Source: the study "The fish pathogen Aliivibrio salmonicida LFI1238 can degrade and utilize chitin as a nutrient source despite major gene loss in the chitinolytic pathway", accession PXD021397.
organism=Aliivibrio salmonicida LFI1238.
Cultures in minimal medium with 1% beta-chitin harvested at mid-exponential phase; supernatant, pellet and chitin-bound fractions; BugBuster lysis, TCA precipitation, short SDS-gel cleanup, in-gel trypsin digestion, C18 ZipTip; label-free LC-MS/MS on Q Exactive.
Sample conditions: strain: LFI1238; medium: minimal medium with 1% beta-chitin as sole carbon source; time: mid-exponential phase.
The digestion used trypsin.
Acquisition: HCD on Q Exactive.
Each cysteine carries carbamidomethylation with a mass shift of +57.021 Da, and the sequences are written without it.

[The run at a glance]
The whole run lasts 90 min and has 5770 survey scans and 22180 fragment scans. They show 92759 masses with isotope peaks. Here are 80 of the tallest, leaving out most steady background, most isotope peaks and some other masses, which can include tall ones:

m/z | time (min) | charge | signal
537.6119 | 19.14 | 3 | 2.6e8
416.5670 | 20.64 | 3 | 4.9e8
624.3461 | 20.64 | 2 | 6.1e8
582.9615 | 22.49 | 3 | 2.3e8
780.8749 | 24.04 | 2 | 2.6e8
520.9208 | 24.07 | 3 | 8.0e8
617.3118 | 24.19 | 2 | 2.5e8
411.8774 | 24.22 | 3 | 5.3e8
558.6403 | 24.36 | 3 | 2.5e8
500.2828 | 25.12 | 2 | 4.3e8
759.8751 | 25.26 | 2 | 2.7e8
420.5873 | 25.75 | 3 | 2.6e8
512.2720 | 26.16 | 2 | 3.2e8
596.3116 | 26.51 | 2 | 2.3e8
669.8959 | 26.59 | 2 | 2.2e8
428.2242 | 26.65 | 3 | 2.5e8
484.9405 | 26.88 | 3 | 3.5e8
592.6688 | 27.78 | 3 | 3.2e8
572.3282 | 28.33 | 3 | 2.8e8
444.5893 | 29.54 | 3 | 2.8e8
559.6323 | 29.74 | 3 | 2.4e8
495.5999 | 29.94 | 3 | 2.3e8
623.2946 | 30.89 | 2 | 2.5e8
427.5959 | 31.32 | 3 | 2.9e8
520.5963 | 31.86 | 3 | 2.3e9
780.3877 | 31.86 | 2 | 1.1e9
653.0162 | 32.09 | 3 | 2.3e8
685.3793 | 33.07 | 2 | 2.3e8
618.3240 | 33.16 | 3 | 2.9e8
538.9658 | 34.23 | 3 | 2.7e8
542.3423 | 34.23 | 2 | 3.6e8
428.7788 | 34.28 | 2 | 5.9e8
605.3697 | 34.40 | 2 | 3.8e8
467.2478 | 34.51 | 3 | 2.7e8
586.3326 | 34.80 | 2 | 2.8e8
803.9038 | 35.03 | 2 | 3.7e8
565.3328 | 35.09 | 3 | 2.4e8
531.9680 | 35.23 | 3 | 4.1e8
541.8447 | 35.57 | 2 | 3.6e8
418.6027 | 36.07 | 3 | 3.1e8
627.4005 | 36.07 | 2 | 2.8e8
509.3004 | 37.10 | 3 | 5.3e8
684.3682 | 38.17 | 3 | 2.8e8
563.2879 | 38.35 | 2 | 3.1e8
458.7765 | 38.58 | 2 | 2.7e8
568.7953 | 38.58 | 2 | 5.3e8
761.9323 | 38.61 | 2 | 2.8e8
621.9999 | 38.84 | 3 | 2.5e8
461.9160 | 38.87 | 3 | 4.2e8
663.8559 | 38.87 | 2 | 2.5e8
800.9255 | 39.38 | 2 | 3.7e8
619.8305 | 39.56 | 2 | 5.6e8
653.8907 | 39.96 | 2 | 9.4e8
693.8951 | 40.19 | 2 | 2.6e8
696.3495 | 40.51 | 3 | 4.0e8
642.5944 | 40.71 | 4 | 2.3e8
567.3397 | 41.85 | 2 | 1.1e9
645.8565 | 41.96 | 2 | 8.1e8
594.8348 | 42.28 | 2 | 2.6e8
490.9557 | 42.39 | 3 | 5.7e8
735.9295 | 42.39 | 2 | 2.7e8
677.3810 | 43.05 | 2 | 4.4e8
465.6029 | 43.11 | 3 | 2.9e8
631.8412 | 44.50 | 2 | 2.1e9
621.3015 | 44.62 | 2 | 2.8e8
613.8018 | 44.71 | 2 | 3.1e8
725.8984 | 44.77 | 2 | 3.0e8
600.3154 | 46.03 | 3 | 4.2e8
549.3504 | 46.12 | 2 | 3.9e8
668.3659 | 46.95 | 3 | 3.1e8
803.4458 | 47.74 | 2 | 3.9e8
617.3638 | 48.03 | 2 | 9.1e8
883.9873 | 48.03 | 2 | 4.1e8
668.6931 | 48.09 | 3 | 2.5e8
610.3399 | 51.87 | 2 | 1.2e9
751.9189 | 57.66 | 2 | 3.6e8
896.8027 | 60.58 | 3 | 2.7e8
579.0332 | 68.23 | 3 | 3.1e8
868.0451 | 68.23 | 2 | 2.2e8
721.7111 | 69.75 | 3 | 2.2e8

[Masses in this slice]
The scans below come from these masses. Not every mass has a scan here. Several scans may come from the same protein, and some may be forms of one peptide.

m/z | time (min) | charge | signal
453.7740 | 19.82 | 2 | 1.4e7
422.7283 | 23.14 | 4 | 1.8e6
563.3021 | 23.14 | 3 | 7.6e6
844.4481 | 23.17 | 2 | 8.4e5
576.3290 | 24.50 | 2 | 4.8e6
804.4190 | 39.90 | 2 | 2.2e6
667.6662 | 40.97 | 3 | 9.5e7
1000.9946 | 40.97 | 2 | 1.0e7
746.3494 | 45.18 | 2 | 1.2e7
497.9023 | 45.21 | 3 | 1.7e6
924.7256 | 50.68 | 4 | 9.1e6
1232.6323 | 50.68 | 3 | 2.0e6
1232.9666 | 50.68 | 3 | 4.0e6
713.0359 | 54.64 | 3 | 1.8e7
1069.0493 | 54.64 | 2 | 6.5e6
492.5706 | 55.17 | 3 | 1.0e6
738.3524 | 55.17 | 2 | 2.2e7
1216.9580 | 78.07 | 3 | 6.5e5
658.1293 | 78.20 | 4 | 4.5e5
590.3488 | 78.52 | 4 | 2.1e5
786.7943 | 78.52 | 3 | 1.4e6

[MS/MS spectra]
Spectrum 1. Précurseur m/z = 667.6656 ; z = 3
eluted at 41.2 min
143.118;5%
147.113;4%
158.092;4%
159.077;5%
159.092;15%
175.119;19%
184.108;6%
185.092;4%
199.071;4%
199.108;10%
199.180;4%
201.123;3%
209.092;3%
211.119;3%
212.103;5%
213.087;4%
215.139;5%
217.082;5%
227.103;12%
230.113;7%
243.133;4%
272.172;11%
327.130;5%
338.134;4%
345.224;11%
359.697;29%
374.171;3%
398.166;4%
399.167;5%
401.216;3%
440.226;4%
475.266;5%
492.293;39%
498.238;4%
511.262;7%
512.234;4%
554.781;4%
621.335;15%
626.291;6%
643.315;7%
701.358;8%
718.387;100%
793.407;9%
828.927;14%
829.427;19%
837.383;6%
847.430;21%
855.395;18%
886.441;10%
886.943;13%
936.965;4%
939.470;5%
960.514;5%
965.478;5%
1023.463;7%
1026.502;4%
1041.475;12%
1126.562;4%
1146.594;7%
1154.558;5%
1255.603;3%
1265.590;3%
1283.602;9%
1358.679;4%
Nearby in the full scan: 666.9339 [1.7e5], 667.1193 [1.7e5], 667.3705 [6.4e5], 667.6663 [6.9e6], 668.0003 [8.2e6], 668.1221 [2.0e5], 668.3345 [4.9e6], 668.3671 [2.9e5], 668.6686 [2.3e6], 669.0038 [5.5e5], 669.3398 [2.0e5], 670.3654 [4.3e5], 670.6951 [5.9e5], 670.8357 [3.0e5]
Match: AGTDAARPDWLEPEFGIR
Confidence: firm, 99%
Marked peaks: 175.119 y1, 345.224 y3, 492.293 y4, 621.335 y5, 718.387 y6, 359.697 y6^2+, 847.430 y7, 960.514 y8, 1146.594 y9, 1358.679 y11, 793.407 y13^2+, 828.927 y14^2+, 886.441 y15^2+, 936.965 y16^2+, 965.478 y17^2+, 230.113 b3, 643.315 b7, 855.395 b9, 1041.475 b10, 1154.558 b11, 1283.602 b12, 158.092 y1-NH3, 475.266 y4-NH3, 701.358 y6-NH3, 829.427 y7-H2O, 212.103 b3-H2O, 327.130 b4-H2O, 398.166 b5-H2O, 626.291 b7-NH3, 837.383 b9-H2O, 1023.463 b10-H2O, 512.234 b10-H2O^2+, 1265.590 b12-H2O, 1126.562 a11, 1255.603 a12, 159.077 internal GT, 185.092 internal PD-CO, 199.071 internal TD-H2O, 199.108 internal EP-CO, 209.092 internal EP-H2O, 213.087 internal PD, 215.139 internal LE-CO, 217.082 internal TD, 227.103 internal EP, 243.133 internal LE, 374.171 internal PEF, 399.167 internal PDW, 440.226 internal ARPD, 159.092 imm(W), 886.943 y15^2+ isotope

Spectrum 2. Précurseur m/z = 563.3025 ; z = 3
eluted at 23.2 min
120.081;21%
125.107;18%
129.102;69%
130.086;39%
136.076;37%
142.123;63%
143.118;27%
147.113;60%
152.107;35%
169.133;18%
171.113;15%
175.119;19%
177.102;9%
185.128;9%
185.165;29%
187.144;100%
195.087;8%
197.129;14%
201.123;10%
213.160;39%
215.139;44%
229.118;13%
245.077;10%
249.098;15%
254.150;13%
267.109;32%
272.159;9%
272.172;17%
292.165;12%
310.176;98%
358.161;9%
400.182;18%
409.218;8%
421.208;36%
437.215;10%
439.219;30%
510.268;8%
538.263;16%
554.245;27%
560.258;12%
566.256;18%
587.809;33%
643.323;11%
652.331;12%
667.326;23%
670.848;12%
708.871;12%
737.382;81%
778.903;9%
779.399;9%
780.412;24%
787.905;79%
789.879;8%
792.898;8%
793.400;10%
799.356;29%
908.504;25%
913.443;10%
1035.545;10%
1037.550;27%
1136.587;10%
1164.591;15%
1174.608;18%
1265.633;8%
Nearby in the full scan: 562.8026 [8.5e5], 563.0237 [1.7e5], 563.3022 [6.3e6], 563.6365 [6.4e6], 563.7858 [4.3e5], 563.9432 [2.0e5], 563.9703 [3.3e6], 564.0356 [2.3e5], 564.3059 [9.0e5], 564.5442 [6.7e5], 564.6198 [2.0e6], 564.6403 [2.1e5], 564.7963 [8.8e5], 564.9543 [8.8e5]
Match: LTGLEHEKILDEYK
Confidence: firm, 99%
Marked peaks: 147.113 y1, 310.176 y2, 439.219 y3, 554.245 y4, 667.326 y5, 780.412 y6, 908.504 y7, 1037.550 y8, 1174.608 y9, 587.809 y9^2+, 652.331 y10^2+, 708.871 y11^2+, 737.382 y12^2+, 787.905 y13^2+, 215.139 b2, 272.159 b3, 129.102 y1-H2O, 130.086 y1-NH3, 292.165 y2-H2O, 421.208 y3-H2O, 510.268 y8-H2O^2+, 643.323 y10-H2O^2+, 778.903 y13-H2O^2+, 779.399 y13-NH3^2+, 197.129 b2-H2O, 254.150 b3-H2O, 187.144 a2, 143.118 internal GL-CO, 171.113 internal GL, 201.123 internal LD-CO, 229.118 internal LD, 245.077 internal DE, 249.098 internal EH-H2O, 267.109 internal EH, 358.161 internal LDE, 437.215 internal GLEH, 136.076 imm(Y)

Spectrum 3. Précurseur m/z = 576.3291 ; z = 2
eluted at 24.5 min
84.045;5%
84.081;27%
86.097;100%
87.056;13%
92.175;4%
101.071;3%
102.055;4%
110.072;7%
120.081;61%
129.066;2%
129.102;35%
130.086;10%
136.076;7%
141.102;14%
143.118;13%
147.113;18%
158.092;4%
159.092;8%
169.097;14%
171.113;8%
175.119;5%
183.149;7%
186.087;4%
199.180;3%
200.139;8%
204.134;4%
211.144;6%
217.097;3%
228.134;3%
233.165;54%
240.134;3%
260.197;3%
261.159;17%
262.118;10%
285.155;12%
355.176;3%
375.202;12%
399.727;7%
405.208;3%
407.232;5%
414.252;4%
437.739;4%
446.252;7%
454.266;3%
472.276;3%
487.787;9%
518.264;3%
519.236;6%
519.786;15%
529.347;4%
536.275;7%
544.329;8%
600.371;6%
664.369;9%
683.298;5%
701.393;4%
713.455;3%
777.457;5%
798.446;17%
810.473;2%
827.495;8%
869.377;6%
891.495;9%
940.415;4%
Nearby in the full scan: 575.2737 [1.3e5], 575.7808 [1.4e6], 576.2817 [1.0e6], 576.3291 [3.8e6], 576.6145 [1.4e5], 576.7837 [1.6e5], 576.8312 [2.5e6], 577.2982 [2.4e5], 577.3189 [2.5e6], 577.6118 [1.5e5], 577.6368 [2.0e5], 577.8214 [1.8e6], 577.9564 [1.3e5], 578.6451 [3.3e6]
Match: LFNLKEM[+15.9949]LK
Confidence: firm, 99%
Marked peaks: 147.113 y1, 260.197 y2, 407.232 y3, 536.275 y4, 664.369 y5, 777.457 y6, 891.495 y7, 446.252 y7^2+, 519.786 y8^2+, 261.159 b2, 375.202 b3, 129.102 y1-H2O, 130.086 y1-NH3, 472.276 y4-CH4SO, 518.264 y4-H2O, 600.371 y5-CH4SO, 713.455 y6-CH4SO, 827.495 y7-CH4SO, 414.252 y7-CH4SO^2+, 437.739 y7-NH3^2+, 487.787 y8-CH4SO^2+, 233.165 a2, 544.329 parent-CH4SO^2+, 200.139 internal NL-CO, 228.134 internal NL, 262.118 internal FN, 84.045 imm(E-H2O), 84.081 imm(K-NH3), 86.097 imm(L/I), 87.056 imm(N), 102.055 imm(E), 120.081 imm(F)
Another precursor seems to contribute: IPAWYDNSGK, 2+, precursor 575.78. Ions: 204.134 y2, 211.144 b2, 405.208 y4, 683.298 y6, 869.377 y7, 940.415 y8

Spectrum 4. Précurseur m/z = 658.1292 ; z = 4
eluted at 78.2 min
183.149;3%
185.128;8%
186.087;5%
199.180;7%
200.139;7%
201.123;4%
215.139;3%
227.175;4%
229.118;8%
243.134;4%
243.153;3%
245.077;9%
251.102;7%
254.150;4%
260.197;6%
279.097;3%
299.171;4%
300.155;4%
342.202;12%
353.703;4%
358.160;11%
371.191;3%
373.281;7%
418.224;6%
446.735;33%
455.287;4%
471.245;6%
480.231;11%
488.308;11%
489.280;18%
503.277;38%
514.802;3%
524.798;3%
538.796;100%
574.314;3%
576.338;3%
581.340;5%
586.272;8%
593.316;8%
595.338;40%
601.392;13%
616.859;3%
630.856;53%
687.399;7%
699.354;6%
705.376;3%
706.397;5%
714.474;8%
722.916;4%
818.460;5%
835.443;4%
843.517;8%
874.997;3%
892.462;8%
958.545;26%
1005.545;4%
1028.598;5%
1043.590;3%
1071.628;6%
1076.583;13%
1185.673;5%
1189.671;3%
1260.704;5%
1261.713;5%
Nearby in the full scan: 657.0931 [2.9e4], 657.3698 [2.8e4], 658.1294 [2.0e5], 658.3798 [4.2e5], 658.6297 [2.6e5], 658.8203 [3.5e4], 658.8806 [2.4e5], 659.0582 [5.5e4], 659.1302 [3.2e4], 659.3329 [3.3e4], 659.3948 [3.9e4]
Match: DRAHILEGLALALANIDEIIDLIK
Confidence: firm, 99%
Marked peaks: 260.197 y2, 373.281 y3, 488.308 y4, 601.392 y5, 714.474 y6, 843.517 y7, 958.545 y8, 1071.628 y9, 1185.673 y10, 480.231 b4, 593.316 b5, 706.397 b6, 353.703 b6^2+, 835.443 b7, 418.224 b7^2+, 892.462 b8, 446.735 b8^2+, 1005.545 b9, 503.277 b9^2+, 1076.583 b10, 538.796 b10^2+, 1189.671 b11, 595.338 b11^2+, 1260.704 b12, 630.856 b12^2+, 687.399 b13^2+, 722.916 b14^2+, 185.128 internal LA, 186.087 internal AN, 199.180 internal IL-CO, 201.123 internal ID-CO, 215.139 internal LE-CO, 227.175 internal IL, 229.118 internal ID, 243.134 internal LE, 245.077 internal DE, 299.171 internal LAN, 300.155 internal LEG, 342.202 internal IID, 358.160 internal IDE, 371.191 internal EGLA, 455.287 internal IIDL, 471.245 internal IDEI, 1261.713 b12 isotope

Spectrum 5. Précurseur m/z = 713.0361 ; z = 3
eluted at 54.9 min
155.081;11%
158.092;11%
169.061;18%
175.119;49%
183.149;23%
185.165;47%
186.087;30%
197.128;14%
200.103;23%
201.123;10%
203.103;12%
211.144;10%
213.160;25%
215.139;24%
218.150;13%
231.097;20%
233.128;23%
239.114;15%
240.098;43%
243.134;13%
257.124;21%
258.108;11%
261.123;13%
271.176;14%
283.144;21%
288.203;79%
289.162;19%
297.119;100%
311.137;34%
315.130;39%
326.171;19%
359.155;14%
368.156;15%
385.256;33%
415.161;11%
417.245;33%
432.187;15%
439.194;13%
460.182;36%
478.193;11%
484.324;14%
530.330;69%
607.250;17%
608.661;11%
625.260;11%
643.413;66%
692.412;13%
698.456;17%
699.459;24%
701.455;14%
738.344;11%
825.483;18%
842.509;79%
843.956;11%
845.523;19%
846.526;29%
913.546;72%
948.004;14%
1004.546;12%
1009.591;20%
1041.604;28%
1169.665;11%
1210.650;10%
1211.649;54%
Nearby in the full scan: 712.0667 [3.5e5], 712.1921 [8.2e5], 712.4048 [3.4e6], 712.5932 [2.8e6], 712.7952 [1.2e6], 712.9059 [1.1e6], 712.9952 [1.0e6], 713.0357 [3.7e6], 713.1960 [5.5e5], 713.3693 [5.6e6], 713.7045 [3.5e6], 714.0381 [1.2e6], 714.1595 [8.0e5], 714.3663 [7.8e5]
Match: EGQYFLTEQQAQAILELR
Confidence: firm, 99%
Marked peaks: 175.119 y1, 288.203 y2, 417.245 y3, 530.330 y4, 643.413 y5, 842.509 y7, 913.546 y8, 1041.604 y9, 1169.665 y10, 315.130 b3, 478.193 b4, 625.260 b5, 738.344 b6, 158.092 y1-NH3, 271.176 y2-NH3, 825.483 y7-NH3, 169.061 b2-H2O, 297.119 b3-H2O, 460.182 b4-H2O, 607.250 b5-H2O, 186.087 internal GQ, 197.128 internal LT-H2O, 200.103 internal QA, 203.103 internal TE-CO, 215.139 internal LT, 231.097 internal TE, 240.098 internal EQ-H2O, 243.134 internal LE, 257.124 internal QQ, 258.108 internal EQ, 283.144 internal YF-CO, 311.137 internal YF, 359.155 internal TEQ, 439.194 internal QYF

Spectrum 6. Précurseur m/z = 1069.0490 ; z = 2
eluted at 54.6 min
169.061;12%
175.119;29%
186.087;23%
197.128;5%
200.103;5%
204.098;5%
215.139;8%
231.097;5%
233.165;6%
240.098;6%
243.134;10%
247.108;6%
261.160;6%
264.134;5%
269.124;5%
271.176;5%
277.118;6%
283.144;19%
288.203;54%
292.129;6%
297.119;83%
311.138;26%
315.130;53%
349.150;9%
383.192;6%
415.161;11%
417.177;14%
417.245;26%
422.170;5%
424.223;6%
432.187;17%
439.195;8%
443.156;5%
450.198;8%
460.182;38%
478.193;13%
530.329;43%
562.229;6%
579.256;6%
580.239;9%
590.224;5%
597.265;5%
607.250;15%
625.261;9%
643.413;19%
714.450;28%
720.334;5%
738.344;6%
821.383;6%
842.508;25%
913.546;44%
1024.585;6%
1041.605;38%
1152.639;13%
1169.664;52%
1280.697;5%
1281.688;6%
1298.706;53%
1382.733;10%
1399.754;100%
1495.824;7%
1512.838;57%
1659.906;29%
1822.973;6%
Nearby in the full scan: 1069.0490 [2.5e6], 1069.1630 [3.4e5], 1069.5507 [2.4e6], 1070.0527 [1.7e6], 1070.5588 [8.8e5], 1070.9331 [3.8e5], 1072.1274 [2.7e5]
Same neutral mass as scan 5, at another charge and at about the same time. Recurring here: scan 5's y2, y3, y4, y5, y7, y8, y9 and y10.
Match: EGQYFLTEQQAQAILELR
Confidence: firm, 99%
Marked peaks: 175.119 y1, 288.203 y2, 417.245 y3, 530.329 y4, 643.413 y5, 714.450 y6, 842.508 y7, 913.546 y8, 1041.605 y9, 1169.664 y10, 1298.706 y11, 1399.754 y12, 1512.838 y13, 1659.906 y14, 1822.973 y15, 315.130 b3, 478.193 b4, 625.261 b5, 738.344 b6, 271.176 y2-NH3, 1024.585 y9-NH3, 1152.639 y10-NH3, 1280.697 y11-H2O, 1281.688 y11-NH3, 1382.733 y12-NH3, 1495.824 y13-NH3, 169.061 b2-H2O, 297.119 b3-H2O, 460.182 b4-H2O, 607.250 b5-H2O, 720.334 b6-H2O, 821.383 b7-H2O, 450.198 a4, 597.265 a5, 186.087 internal GQ, 197.128 internal LT-H2O, 200.103 internal QA, 215.139 internal LT, 231.097 internal TE, 233.165 internal FL-CO, 243.134 internal LE, 261.160 internal FL, 264.134 internal QY-CO, 283.144 internal YF-CO, 292.129 internal QY, 311.138 internal YF, 349.150 internal GQY, 424.223 internal YFL, 439.195 internal QYF

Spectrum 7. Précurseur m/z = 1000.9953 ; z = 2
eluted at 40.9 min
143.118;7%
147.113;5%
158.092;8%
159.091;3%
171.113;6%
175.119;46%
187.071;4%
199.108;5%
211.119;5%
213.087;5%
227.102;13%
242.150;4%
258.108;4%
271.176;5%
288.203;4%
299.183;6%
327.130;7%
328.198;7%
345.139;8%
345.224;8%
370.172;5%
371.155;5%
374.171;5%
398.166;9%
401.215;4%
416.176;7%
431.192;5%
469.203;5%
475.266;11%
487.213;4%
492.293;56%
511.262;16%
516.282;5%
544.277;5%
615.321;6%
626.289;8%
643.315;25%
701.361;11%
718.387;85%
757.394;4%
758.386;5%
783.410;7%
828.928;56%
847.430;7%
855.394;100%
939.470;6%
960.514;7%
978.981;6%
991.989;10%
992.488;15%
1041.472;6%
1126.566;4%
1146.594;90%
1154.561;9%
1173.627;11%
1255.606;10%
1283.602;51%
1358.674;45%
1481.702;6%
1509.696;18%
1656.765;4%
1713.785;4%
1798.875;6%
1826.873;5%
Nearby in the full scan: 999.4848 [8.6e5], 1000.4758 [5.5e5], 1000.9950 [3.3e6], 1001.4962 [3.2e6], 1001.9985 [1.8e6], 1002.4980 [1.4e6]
Same neutral mass as scan 1, at another charge and at about the same time. Shared peaks include that scan's y3, y4, y6, y7, y8, y9, y11 and y14^2+.
Match: AGTDAARPDWLEPEFGIR
Confidence: firm, 99%
Marked peaks: 175.119 y1, 288.203 y2, 345.224 y3, 492.293 y4, 718.387 y6, 847.430 y7, 960.514 y8, 1146.594 y9, 1358.674 y11, 828.928 y14^2+, 345.139 b4, 416.176 b5, 487.213 b6, 643.315 b7, 855.394 b9, 1041.472 b10, 1154.561 b11, 1283.602 b12, 1509.696 b14, 1656.765 b15, 1713.785 b16, 1826.873 b17, 158.092 y1-NH3, 271.176 y2-NH3, 328.198 y3-NH3, 475.266 y4-NH3, 701.361 y6-NH3, 327.130 b4-H2O, 398.166 b5-H2O, 469.203 b6-H2O, 626.289 b7-NH3, 615.321 a7, 1126.566 a11, 1255.606 a12, 1481.702 a14, 1798.875 a17, 991.989 parent-H2O^2+, 992.488 parent-NH3^2+, 143.118 internal GI-CO, 171.113 internal GI, 187.071 internal DA, 199.108 internal EP-CO, 213.087 internal PD, 227.102 internal EP, 258.108 internal DAA, 299.183 internal AAR, 374.171 internal PEF, 431.192 internal PEFG, 544.277 internal PEFGI, 159.091 imm(W)

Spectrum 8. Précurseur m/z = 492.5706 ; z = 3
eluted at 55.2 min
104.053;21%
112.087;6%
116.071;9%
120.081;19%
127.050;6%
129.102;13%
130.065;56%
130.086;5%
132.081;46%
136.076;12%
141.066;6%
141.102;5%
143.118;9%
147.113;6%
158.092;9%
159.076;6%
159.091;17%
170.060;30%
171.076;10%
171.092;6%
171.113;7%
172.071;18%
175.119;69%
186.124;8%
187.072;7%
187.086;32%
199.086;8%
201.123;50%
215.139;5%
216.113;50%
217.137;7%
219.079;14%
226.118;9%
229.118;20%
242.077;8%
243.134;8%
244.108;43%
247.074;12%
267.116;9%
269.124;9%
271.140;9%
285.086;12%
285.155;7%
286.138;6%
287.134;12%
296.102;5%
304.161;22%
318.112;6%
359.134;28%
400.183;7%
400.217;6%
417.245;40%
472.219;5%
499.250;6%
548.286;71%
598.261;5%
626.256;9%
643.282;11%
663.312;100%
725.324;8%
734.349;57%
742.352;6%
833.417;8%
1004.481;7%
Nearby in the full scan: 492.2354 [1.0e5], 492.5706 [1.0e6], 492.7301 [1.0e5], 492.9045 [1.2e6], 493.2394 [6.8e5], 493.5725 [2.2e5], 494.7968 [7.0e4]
Match: GWDLGNVADMLER
Confidence: firm, 99%
Marked peaks: 175.119 y1, 304.161 y2, 417.245 y3, 548.286 y4, 663.312 y5, 734.349 y6, 833.417 y7, 1004.481 y9, 244.108 b2, 359.134 b3, 472.219 b4, 643.282 b6, 742.352 b7, 158.092 y1-NH3, 287.134 y2-NH3, 400.217 y3-NH3, 626.256 b6-NH3, 725.324 b7-NH3, 216.113 a2, 143.118 internal LG-CO, 159.076 internal AD-CO, 171.113 internal LG, 172.071 internal GN, 187.072 internal AD, 201.123 internal DL-CO, 215.139 internal LE-CO, 219.079 internal DM-CO, 229.118 internal DL, 243.134 internal LE, 247.074 internal DM, 271.140 internal GNV, 285.155 internal LGN, 286.138 internal DLG, 318.112 internal ADM, 400.183 internal DLGN, 104.053 imm(M), 112.087 imm(R-NH3), 159.091 imm(W)

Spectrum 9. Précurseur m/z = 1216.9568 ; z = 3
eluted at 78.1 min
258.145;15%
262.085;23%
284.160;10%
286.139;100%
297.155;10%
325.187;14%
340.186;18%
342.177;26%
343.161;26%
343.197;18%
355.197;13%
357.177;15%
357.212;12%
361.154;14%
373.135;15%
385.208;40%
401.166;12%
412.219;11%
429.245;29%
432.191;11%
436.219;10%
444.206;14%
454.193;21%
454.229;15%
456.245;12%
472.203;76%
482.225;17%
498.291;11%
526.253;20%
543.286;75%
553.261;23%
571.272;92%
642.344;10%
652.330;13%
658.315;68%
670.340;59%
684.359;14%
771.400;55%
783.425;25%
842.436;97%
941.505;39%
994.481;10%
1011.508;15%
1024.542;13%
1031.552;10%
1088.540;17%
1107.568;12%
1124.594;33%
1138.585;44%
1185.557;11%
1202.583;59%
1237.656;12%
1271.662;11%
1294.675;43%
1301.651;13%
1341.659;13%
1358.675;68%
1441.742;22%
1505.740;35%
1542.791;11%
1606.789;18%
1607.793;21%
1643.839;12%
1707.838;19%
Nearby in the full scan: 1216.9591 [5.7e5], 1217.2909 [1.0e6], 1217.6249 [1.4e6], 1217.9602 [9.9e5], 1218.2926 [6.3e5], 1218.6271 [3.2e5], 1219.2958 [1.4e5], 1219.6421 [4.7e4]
Match: DAVGEVVLNNLFSLTQLQTTFGVNM[+15.9949]VALDNGQPK
Confidence: firm, 99%
Marked peaks: 429.245 y4, 543.286 y5, 658.315 y6, 771.400 y7, 842.436 y8, 941.505 y9, 1088.540 y10, 1202.583 y11, 1301.651 y12, 1505.740 y14, 1606.789 y15, 1707.838 y16, 286.139 b3, 343.161 b4, 472.203 b5, 571.272 b6, 670.340 b7, 783.425 b8, 1011.508 b10, 1124.594 b11, 1271.662 b12, 355.197 y3-NH3, 412.219 y4-NH3, 1024.542 y10-CH4SO, 1138.585 y11-CH4SO, 1185.557 y11-NH3, 1237.656 y12-CH4SO, 1294.675 y13-CH4SO, 1441.742 y14-CH4SO, 1542.791 y15-CH4SO, 1643.839 y16-CH4SO, 454.193 b5-H2O, 553.261 b6-H2O, 652.330 b7-H2O, 994.481 b10-NH3, 1107.568 b11-NH3, 1341.659 b13-NH3, 258.145 a3, 444.206 a5, 642.344 a7, 262.085 internal NM[+15.9949], 325.187 internal LTQ-H2O, 342.177 internal LNN, 343.197 internal LTQ, 357.177 internal AVGE, 361.154 internal VNM[+15.9949], 385.208 internal VGEV, 432.191 internal NM[+15.9949]VA, 1607.793 y15 isotope

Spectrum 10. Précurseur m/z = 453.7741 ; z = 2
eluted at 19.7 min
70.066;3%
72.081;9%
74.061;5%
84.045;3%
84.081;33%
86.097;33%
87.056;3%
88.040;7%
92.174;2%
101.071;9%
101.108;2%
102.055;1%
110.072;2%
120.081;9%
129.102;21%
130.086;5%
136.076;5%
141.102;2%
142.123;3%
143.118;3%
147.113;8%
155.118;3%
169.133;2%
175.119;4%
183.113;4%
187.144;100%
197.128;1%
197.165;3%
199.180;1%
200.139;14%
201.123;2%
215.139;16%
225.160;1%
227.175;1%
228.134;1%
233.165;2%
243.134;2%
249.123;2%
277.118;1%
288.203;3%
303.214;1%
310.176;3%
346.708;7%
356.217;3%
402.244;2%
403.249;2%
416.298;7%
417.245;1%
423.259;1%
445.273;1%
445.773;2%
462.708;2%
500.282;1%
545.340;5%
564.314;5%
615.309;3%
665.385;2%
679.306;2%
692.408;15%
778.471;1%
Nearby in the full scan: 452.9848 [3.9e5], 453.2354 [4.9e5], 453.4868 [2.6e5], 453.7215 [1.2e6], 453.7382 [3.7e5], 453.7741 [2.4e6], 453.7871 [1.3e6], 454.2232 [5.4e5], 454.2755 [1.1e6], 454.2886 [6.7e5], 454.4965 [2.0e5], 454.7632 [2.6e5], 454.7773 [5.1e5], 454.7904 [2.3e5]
Match: TIFELRK
Confidence: firm, 99%
Marked peaks: 147.113 y1, 303.214 y2, 416.298 y3, 545.340 y4, 692.408 y5, 346.708 y5^2+, 403.249 y6^2+, 215.139 b2, 129.102 y1-H2O, 130.086 y1-NH3, 197.128 b2-H2O, 74.061 a1, 187.144 a2, 243.134 internal EL, 249.123 internal FE-CO, 277.118 internal FE, 84.045 imm(E-H2O), 84.081 imm(K-NH3), 86.097 imm(L/I), 101.108 imm(K), 102.055 imm(E), 120.081 imm(F)

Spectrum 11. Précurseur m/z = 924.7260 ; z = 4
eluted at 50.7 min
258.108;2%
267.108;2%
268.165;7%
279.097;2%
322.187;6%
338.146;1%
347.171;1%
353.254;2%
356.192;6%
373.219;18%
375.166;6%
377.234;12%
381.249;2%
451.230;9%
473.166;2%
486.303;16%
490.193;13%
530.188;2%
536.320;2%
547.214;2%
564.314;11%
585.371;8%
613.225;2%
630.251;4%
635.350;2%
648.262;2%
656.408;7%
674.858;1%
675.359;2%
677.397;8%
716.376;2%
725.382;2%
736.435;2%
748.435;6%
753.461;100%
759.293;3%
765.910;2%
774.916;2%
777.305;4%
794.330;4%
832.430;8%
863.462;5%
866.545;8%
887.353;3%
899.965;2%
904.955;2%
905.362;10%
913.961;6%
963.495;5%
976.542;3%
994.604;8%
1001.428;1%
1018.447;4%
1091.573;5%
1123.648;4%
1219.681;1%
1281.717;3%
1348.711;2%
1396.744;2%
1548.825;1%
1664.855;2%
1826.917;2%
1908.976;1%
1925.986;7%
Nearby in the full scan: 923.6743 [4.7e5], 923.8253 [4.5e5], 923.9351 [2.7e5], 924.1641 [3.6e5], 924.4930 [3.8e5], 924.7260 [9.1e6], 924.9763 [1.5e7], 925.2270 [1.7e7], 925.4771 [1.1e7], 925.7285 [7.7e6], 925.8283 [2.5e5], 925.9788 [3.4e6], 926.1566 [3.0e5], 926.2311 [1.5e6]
Match: IAHELLADLDKETVDYVPNYDGTEQIPAVLPTR
Confidence: firm, 99%
Marked peaks: 373.219 y3, 486.303 y4, 585.371 y5, 656.408 y6, 753.461 y7, 377.234 y7^2+, 866.545 y8, 994.604 y9, 1123.648 y10, 1281.717 y12, 1396.744 y13, 322.187 b3, 451.230 b4, 564.314 b5, 677.397 b6, 748.435 b7, 863.462 b8, 976.542 b9, 1091.573 b10, 1348.711 b12, 674.858 b12^2+, 725.382 b13^2+, 1548.825 b14, 774.916 b14^2+, 832.430 b15^2+, 1826.917 b16, 913.961 b16^2+, 1925.986 b17, 963.495 b17^2+, 356.192 y3-NH3, 736.435 y7-NH3, 716.376 b13-H2O^2+, 765.910 b14-H2O^2+, 904.955 b16-H2O^2+, 536.320 a5, 258.108 internal EQ, 267.108 internal HE, 268.165 internal PAV, 279.097 internal DY, 338.146 internal AHE, 375.166 internal PNY, 381.249 internal IPAV, 490.193 internal PNYD, 547.214 internal PNYDG, 648.262 internal PNYDGT, 675.359 b12^2+ isotope

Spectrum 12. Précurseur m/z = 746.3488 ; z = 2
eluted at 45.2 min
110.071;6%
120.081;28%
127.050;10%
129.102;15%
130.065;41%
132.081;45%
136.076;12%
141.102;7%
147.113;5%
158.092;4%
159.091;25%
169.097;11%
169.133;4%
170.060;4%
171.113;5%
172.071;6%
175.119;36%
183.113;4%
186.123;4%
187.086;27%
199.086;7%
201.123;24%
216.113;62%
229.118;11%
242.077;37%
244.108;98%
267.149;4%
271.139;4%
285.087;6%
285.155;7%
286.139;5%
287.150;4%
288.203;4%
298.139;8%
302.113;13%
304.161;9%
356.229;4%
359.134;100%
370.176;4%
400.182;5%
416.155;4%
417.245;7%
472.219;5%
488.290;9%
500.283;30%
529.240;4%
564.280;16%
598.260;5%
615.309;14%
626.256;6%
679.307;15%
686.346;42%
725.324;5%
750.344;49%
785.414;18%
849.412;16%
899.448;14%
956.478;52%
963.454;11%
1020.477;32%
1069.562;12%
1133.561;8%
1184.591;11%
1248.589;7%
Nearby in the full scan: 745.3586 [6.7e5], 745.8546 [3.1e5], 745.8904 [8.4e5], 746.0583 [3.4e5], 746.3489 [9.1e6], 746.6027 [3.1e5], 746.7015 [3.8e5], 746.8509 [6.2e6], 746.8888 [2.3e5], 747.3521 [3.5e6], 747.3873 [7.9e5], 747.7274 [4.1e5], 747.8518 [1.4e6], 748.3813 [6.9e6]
Compared with scan 8, the neutral mass is about 15.99 Da heavier. Shared peaks include that scan's b2, b3, b4, y1, y2 and y3. Shifted by that mass: that scan's y4 to 564.280, y5 to 679.307, y6 to 750.344, y7 to 849.412, y9 to 1020.477.
Match: GWDLGNVADM[+15.9949]LER
Confidence: firm, 99%
Marked peaks: 175.119 y1, 304.161 y2, 417.245 y3, 564.280 y4, 679.307 y5, 750.344 y6, 849.412 y7, 963.454 y8, 1020.477 y9, 1133.561 y10, 1248.589 y11, 244.108 b2, 359.134 b3, 472.219 b4, 529.240 b5, 158.092 y1-NH3, 500.283 y4-CH4SO, 615.309 y5-CH4SO, 686.346 y6-CH4SO, 785.414 y7-CH4SO, 956.478 y9-CH4SO, 1069.562 y10-CH4SO, 1184.591 y11-CH4SO, 626.256 b6-NH3, 725.324 b7-NH3, 216.113 a2, 171.113 internal LG, 172.071 internal GN, 201.123 internal DL-CO, 229.118 internal DL, 271.139 internal GNV, 285.155 internal LGN, 286.139 internal DLG, 302.113 internal WD, 400.182 internal DLGN, 159.091 imm(W)

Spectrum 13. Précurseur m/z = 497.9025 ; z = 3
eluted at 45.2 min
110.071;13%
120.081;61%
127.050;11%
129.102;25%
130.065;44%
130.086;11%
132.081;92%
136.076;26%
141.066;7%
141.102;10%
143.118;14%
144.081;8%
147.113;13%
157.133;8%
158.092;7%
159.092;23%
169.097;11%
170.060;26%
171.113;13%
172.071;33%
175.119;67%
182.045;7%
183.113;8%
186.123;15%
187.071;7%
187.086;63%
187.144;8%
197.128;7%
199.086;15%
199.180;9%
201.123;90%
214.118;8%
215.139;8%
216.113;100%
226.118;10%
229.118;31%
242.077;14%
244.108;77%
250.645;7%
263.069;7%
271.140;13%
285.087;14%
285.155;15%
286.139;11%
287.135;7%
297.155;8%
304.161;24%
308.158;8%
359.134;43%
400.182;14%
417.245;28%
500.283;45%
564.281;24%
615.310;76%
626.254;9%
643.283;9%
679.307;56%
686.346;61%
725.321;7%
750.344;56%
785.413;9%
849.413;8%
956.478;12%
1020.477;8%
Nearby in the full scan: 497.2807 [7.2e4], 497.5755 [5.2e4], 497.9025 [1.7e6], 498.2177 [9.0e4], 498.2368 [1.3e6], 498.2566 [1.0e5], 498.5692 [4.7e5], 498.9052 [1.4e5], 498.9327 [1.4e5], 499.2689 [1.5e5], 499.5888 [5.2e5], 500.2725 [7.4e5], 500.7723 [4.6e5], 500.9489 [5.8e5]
Same neutral mass as scan 12, in a different charge state and at about the same time. Recurring here: that scan's y1, y2, y3, y4, y5, y6, y7 and y9.
Match: GWDLGNVADM[+15.9949]LER
Confidence: firm, 99%
Marked peaks: 175.119 y1, 304.161 y2, 417.245 y3, 564.281 y4, 679.307 y5, 750.344 y6, 849.413 y7, 1020.477 y9, 244.108 b2, 359.134 b3, 643.283 b6, 158.092 y1-NH3, 287.135 y2-NH3, 500.283 y4-CH4SO, 615.310 y5-CH4SO, 686.346 y6-CH4SO, 785.413 y7-CH4SO, 956.478 y9-CH4SO, 626.254 b6-NH3, 725.321 b7-NH3, 216.113 a2, 271.140 internal GNV, 285.155 internal LGN, 286.139 internal DLG, 400.182 internal DLGN, 159.092 imm(W)

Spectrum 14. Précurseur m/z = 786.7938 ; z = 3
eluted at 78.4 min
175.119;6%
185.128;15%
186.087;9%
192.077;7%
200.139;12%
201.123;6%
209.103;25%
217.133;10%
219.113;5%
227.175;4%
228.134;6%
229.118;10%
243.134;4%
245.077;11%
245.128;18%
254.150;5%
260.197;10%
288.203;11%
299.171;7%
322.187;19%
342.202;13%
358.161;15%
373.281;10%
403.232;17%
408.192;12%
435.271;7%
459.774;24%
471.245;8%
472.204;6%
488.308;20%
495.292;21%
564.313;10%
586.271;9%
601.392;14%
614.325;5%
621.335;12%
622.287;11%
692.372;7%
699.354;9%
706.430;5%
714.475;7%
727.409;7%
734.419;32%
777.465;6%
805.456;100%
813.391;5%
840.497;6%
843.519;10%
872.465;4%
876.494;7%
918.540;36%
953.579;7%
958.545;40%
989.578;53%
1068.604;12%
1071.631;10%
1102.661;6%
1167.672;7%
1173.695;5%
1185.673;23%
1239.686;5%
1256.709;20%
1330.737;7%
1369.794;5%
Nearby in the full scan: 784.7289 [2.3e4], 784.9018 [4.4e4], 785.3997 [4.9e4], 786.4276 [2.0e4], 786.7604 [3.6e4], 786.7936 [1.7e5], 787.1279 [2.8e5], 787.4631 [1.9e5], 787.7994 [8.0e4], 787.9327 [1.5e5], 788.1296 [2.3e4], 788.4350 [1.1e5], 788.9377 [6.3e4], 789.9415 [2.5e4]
Against scan 4, the neutral mass is about 271.13 Da lighter. The peaks in common include scan 4's y3, y4, y5, y6, y7, y8, y9 and y10. Moved by the same mass: that scan's b4 to 209.103 (b2 here), b5 to 322.187 (b3 here), b6 to 435.271 (b4 here), b7 to 564.313 (b5 here), b8 to 621.335 (b6 here).
Match: AHILEGLALALANIDEIIDLIK
Confidence: firm, 99%
Marked peaks: 260.197 y2, 373.281 y3, 488.308 y4, 601.392 y5, 714.475 y6, 843.519 y7, 958.545 y8, 1071.631 y9, 1185.673 y10, 1256.709 y11, 1369.794 y12, 777.465 y14^2+, 209.103 b2, 322.187 b3, 435.271 b4, 564.313 b5, 621.335 b6, 734.419 b7, 805.456 b8, 403.232 b8^2+, 918.540 b9, 459.774 b9^2+, 989.578 b10, 495.292 b10^2+, 1102.661 b11, 1173.695 b12, 1167.672 y10-H2O, 1239.686 y11-NH3, 185.128 internal LA, 186.087 internal AN, 200.139 internal NI-CO, 201.123 internal ID-CO, 227.175 internal IL, 228.134 internal NI, 229.118 internal ID, 243.134 internal LE, 245.077 internal DE, 299.171 internal LAN, 342.202 internal IID, 358.161 internal IDE, 471.245 internal IDEI, 472.204 internal NIDE

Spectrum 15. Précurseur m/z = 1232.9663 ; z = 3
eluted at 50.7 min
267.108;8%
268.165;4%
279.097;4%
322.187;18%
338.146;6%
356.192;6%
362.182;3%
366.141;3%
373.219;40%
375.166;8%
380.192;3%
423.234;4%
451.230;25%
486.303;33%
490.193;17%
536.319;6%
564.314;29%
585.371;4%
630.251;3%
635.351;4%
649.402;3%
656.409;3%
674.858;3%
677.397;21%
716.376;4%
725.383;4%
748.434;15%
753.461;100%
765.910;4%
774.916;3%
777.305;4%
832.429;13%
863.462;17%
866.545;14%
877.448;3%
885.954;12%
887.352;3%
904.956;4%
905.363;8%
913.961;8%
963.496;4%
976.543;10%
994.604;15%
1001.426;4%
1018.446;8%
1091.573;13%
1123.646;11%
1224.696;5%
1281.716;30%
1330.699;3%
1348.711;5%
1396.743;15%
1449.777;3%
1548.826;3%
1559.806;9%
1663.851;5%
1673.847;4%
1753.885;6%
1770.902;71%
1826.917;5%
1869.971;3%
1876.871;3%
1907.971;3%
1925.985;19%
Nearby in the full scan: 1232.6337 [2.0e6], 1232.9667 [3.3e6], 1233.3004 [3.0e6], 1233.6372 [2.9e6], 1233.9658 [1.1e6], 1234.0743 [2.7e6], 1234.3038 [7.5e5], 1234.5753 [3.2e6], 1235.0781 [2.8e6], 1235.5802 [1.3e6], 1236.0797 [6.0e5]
Match: IAHELLADLDKETVDYVPNYDGTEQIPAVLPTR picked at isotope +1
Confidence: firm, 99%
Marked peaks: 373.219 y3, 486.303 y4, 585.371 y5, 656.409 y6, 753.461 y7, 866.545 y8, 994.604 y9, 1123.646 y10, 1224.696 y11, 1281.716 y12, 1396.743 y13, 1559.806 y14, 1673.847 y15, 1770.902 y16, 885.954 y16^2+, 1869.971 y17, 322.187 b3, 451.230 b4, 564.314 b5, 677.397 b6, 748.434 b7, 863.462 b8, 976.543 b9, 1091.573 b10, 1348.711 b12, 674.858 b12^2+, 725.383 b13^2+, 1548.826 b14, 774.916 b14^2+, 1663.851 b15, 832.429 b15^2+, 1826.917 b16, 913.961 b16^2+, 1925.985 b17, 963.496 b17^2+, 356.192 y3-NH3, 1753.885 y16-NH3, 877.448 y16-NH3^2+, 1330.699 b12-H2O, 716.376 b13-H2O^2+, 765.910 b14-H2O^2+, 904.956 b16-H2O^2+, 1907.971 b17-H2O, 423.234 a4, 536.319 a5, 649.402 a6, 267.108 internal HE, 268.165 internal PAV, 279.097 internal DY, 338.146 internal AHE, 362.182 internal HEL-H2O, 375.166 internal PNY, 380.192 internal HEL, 490.193 internal PNYD

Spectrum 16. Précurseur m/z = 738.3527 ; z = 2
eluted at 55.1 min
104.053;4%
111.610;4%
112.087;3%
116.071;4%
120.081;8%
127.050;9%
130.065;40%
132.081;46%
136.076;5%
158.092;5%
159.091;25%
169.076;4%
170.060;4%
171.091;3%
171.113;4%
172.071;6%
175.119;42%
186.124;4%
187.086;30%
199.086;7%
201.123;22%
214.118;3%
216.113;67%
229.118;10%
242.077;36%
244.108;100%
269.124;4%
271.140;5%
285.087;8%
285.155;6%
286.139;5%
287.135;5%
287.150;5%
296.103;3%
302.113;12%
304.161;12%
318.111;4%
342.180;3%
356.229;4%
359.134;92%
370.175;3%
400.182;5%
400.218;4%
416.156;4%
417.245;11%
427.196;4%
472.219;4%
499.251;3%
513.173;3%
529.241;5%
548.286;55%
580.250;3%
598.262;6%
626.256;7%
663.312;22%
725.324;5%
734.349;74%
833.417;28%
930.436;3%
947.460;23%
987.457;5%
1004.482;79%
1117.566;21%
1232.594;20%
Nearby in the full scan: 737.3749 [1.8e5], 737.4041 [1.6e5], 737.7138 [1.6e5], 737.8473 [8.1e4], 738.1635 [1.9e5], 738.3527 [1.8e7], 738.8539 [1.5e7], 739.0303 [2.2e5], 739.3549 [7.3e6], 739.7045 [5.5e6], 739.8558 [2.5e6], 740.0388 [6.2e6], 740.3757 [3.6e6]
The same neutral mass as scan 8, at another charge and at about the same time. Shared peaks include that scan's y1, y2, y3, y4, y5, y6, y7 and y9.
Match: GWDLGNVADMLER
Confidence: firm, 99%
Marked peaks: 175.119 y1, 304.161 y2, 417.245 y3, 548.286 y4, 663.312 y5, 734.349 y6, 833.417 y7, 947.460 y8, 1004.482 y9, 1117.566 y10, 1232.594 y11, 244.108 b2, 359.134 b3, 472.219 b4, 529.241 b5, 158.092 y1-NH3, 287.135 y2-NH3, 400.218 y3-NH3, 930.436 y8-NH3, 987.457 y9-NH3, 626.256 b6-NH3, 725.324 b7-NH3, 216.113 a2, 171.113 internal LG, 172.071 internal GN, 186.124 internal NV-CO, 201.123 internal DL-CO, 214.118 internal NV, 229.118 internal DL, 271.140 internal GNV, 285.155 internal LGN, 286.139 internal DLG, 302.113 internal WD, 318.111 internal ADM, 342.180 internal GNVA, 400.182 internal DLGN, 104.053 imm(M), 112.087 imm(R-NH3), 159.091 imm(W)

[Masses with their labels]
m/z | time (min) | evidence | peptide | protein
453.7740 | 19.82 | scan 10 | TIFELRK | gyrA
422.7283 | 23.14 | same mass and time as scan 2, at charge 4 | LTGLEHEKILDEYK | gyrA
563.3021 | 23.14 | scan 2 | LTGLEHEKILDEYK | gyrA
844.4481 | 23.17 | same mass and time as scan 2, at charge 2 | LTGLEHEKILDEYK | gyrA
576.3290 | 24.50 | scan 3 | LFNLKEM[+15.9949]LK | gyrA
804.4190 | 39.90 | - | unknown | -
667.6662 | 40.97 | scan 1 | AGTDAARPDWLEPEFGIR | gyrA
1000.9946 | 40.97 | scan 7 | AGTDAARPDWLEPEFGIR | gyrA
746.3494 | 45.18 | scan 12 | GWDLGNVADM[+15.9949]LER | gyrA
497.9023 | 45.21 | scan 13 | GWDLGNVADM[+15.9949]LER | gyrA
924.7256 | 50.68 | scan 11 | IAHELLADLDKETVDYVPNYDGTEQIPAVLPTR | gyrA
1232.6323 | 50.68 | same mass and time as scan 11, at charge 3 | IAHELLADLDKETVDYVPNYDGTEQIPAVLPTR | gyrA
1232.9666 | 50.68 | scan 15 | IAHELLADLDKETVDYVPNYDGTEQIPAVLPTR picked at isotope +1 | gyrA
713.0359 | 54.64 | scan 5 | EGQYFLTEQQAQAILELR | gyrA
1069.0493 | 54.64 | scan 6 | EGQYFLTEQQAQAILELR | gyrA
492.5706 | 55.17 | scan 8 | GWDLGNVADMLER | gyrA
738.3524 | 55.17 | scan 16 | GWDLGNVADMLER | gyrA
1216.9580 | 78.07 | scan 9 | DAVGEVVLNNLFSLTQLQTTFGVNM[+15.9949]VALDNGQPK | gyrA
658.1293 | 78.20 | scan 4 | DRAHILEGLALALANIDEIIDLIK | gyrA
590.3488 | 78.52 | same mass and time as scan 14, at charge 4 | AHILEGLALALANIDEIIDLIK | gyrA
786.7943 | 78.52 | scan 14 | AHILEGLALALANIDEIIDLIK | gyrA

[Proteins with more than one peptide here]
- Scans 1, 2, 3, 4, 5, 6, 7, 8, 9, 10, 11, 12, 13, 14, 15 and 16: 10 peptides of DNA gyrase subunit A (gyrA, B6EN41). These scans cover residues 136-168, 315-357, 371-377, 380-403, 419-467 and 471-484 of its 885 residues.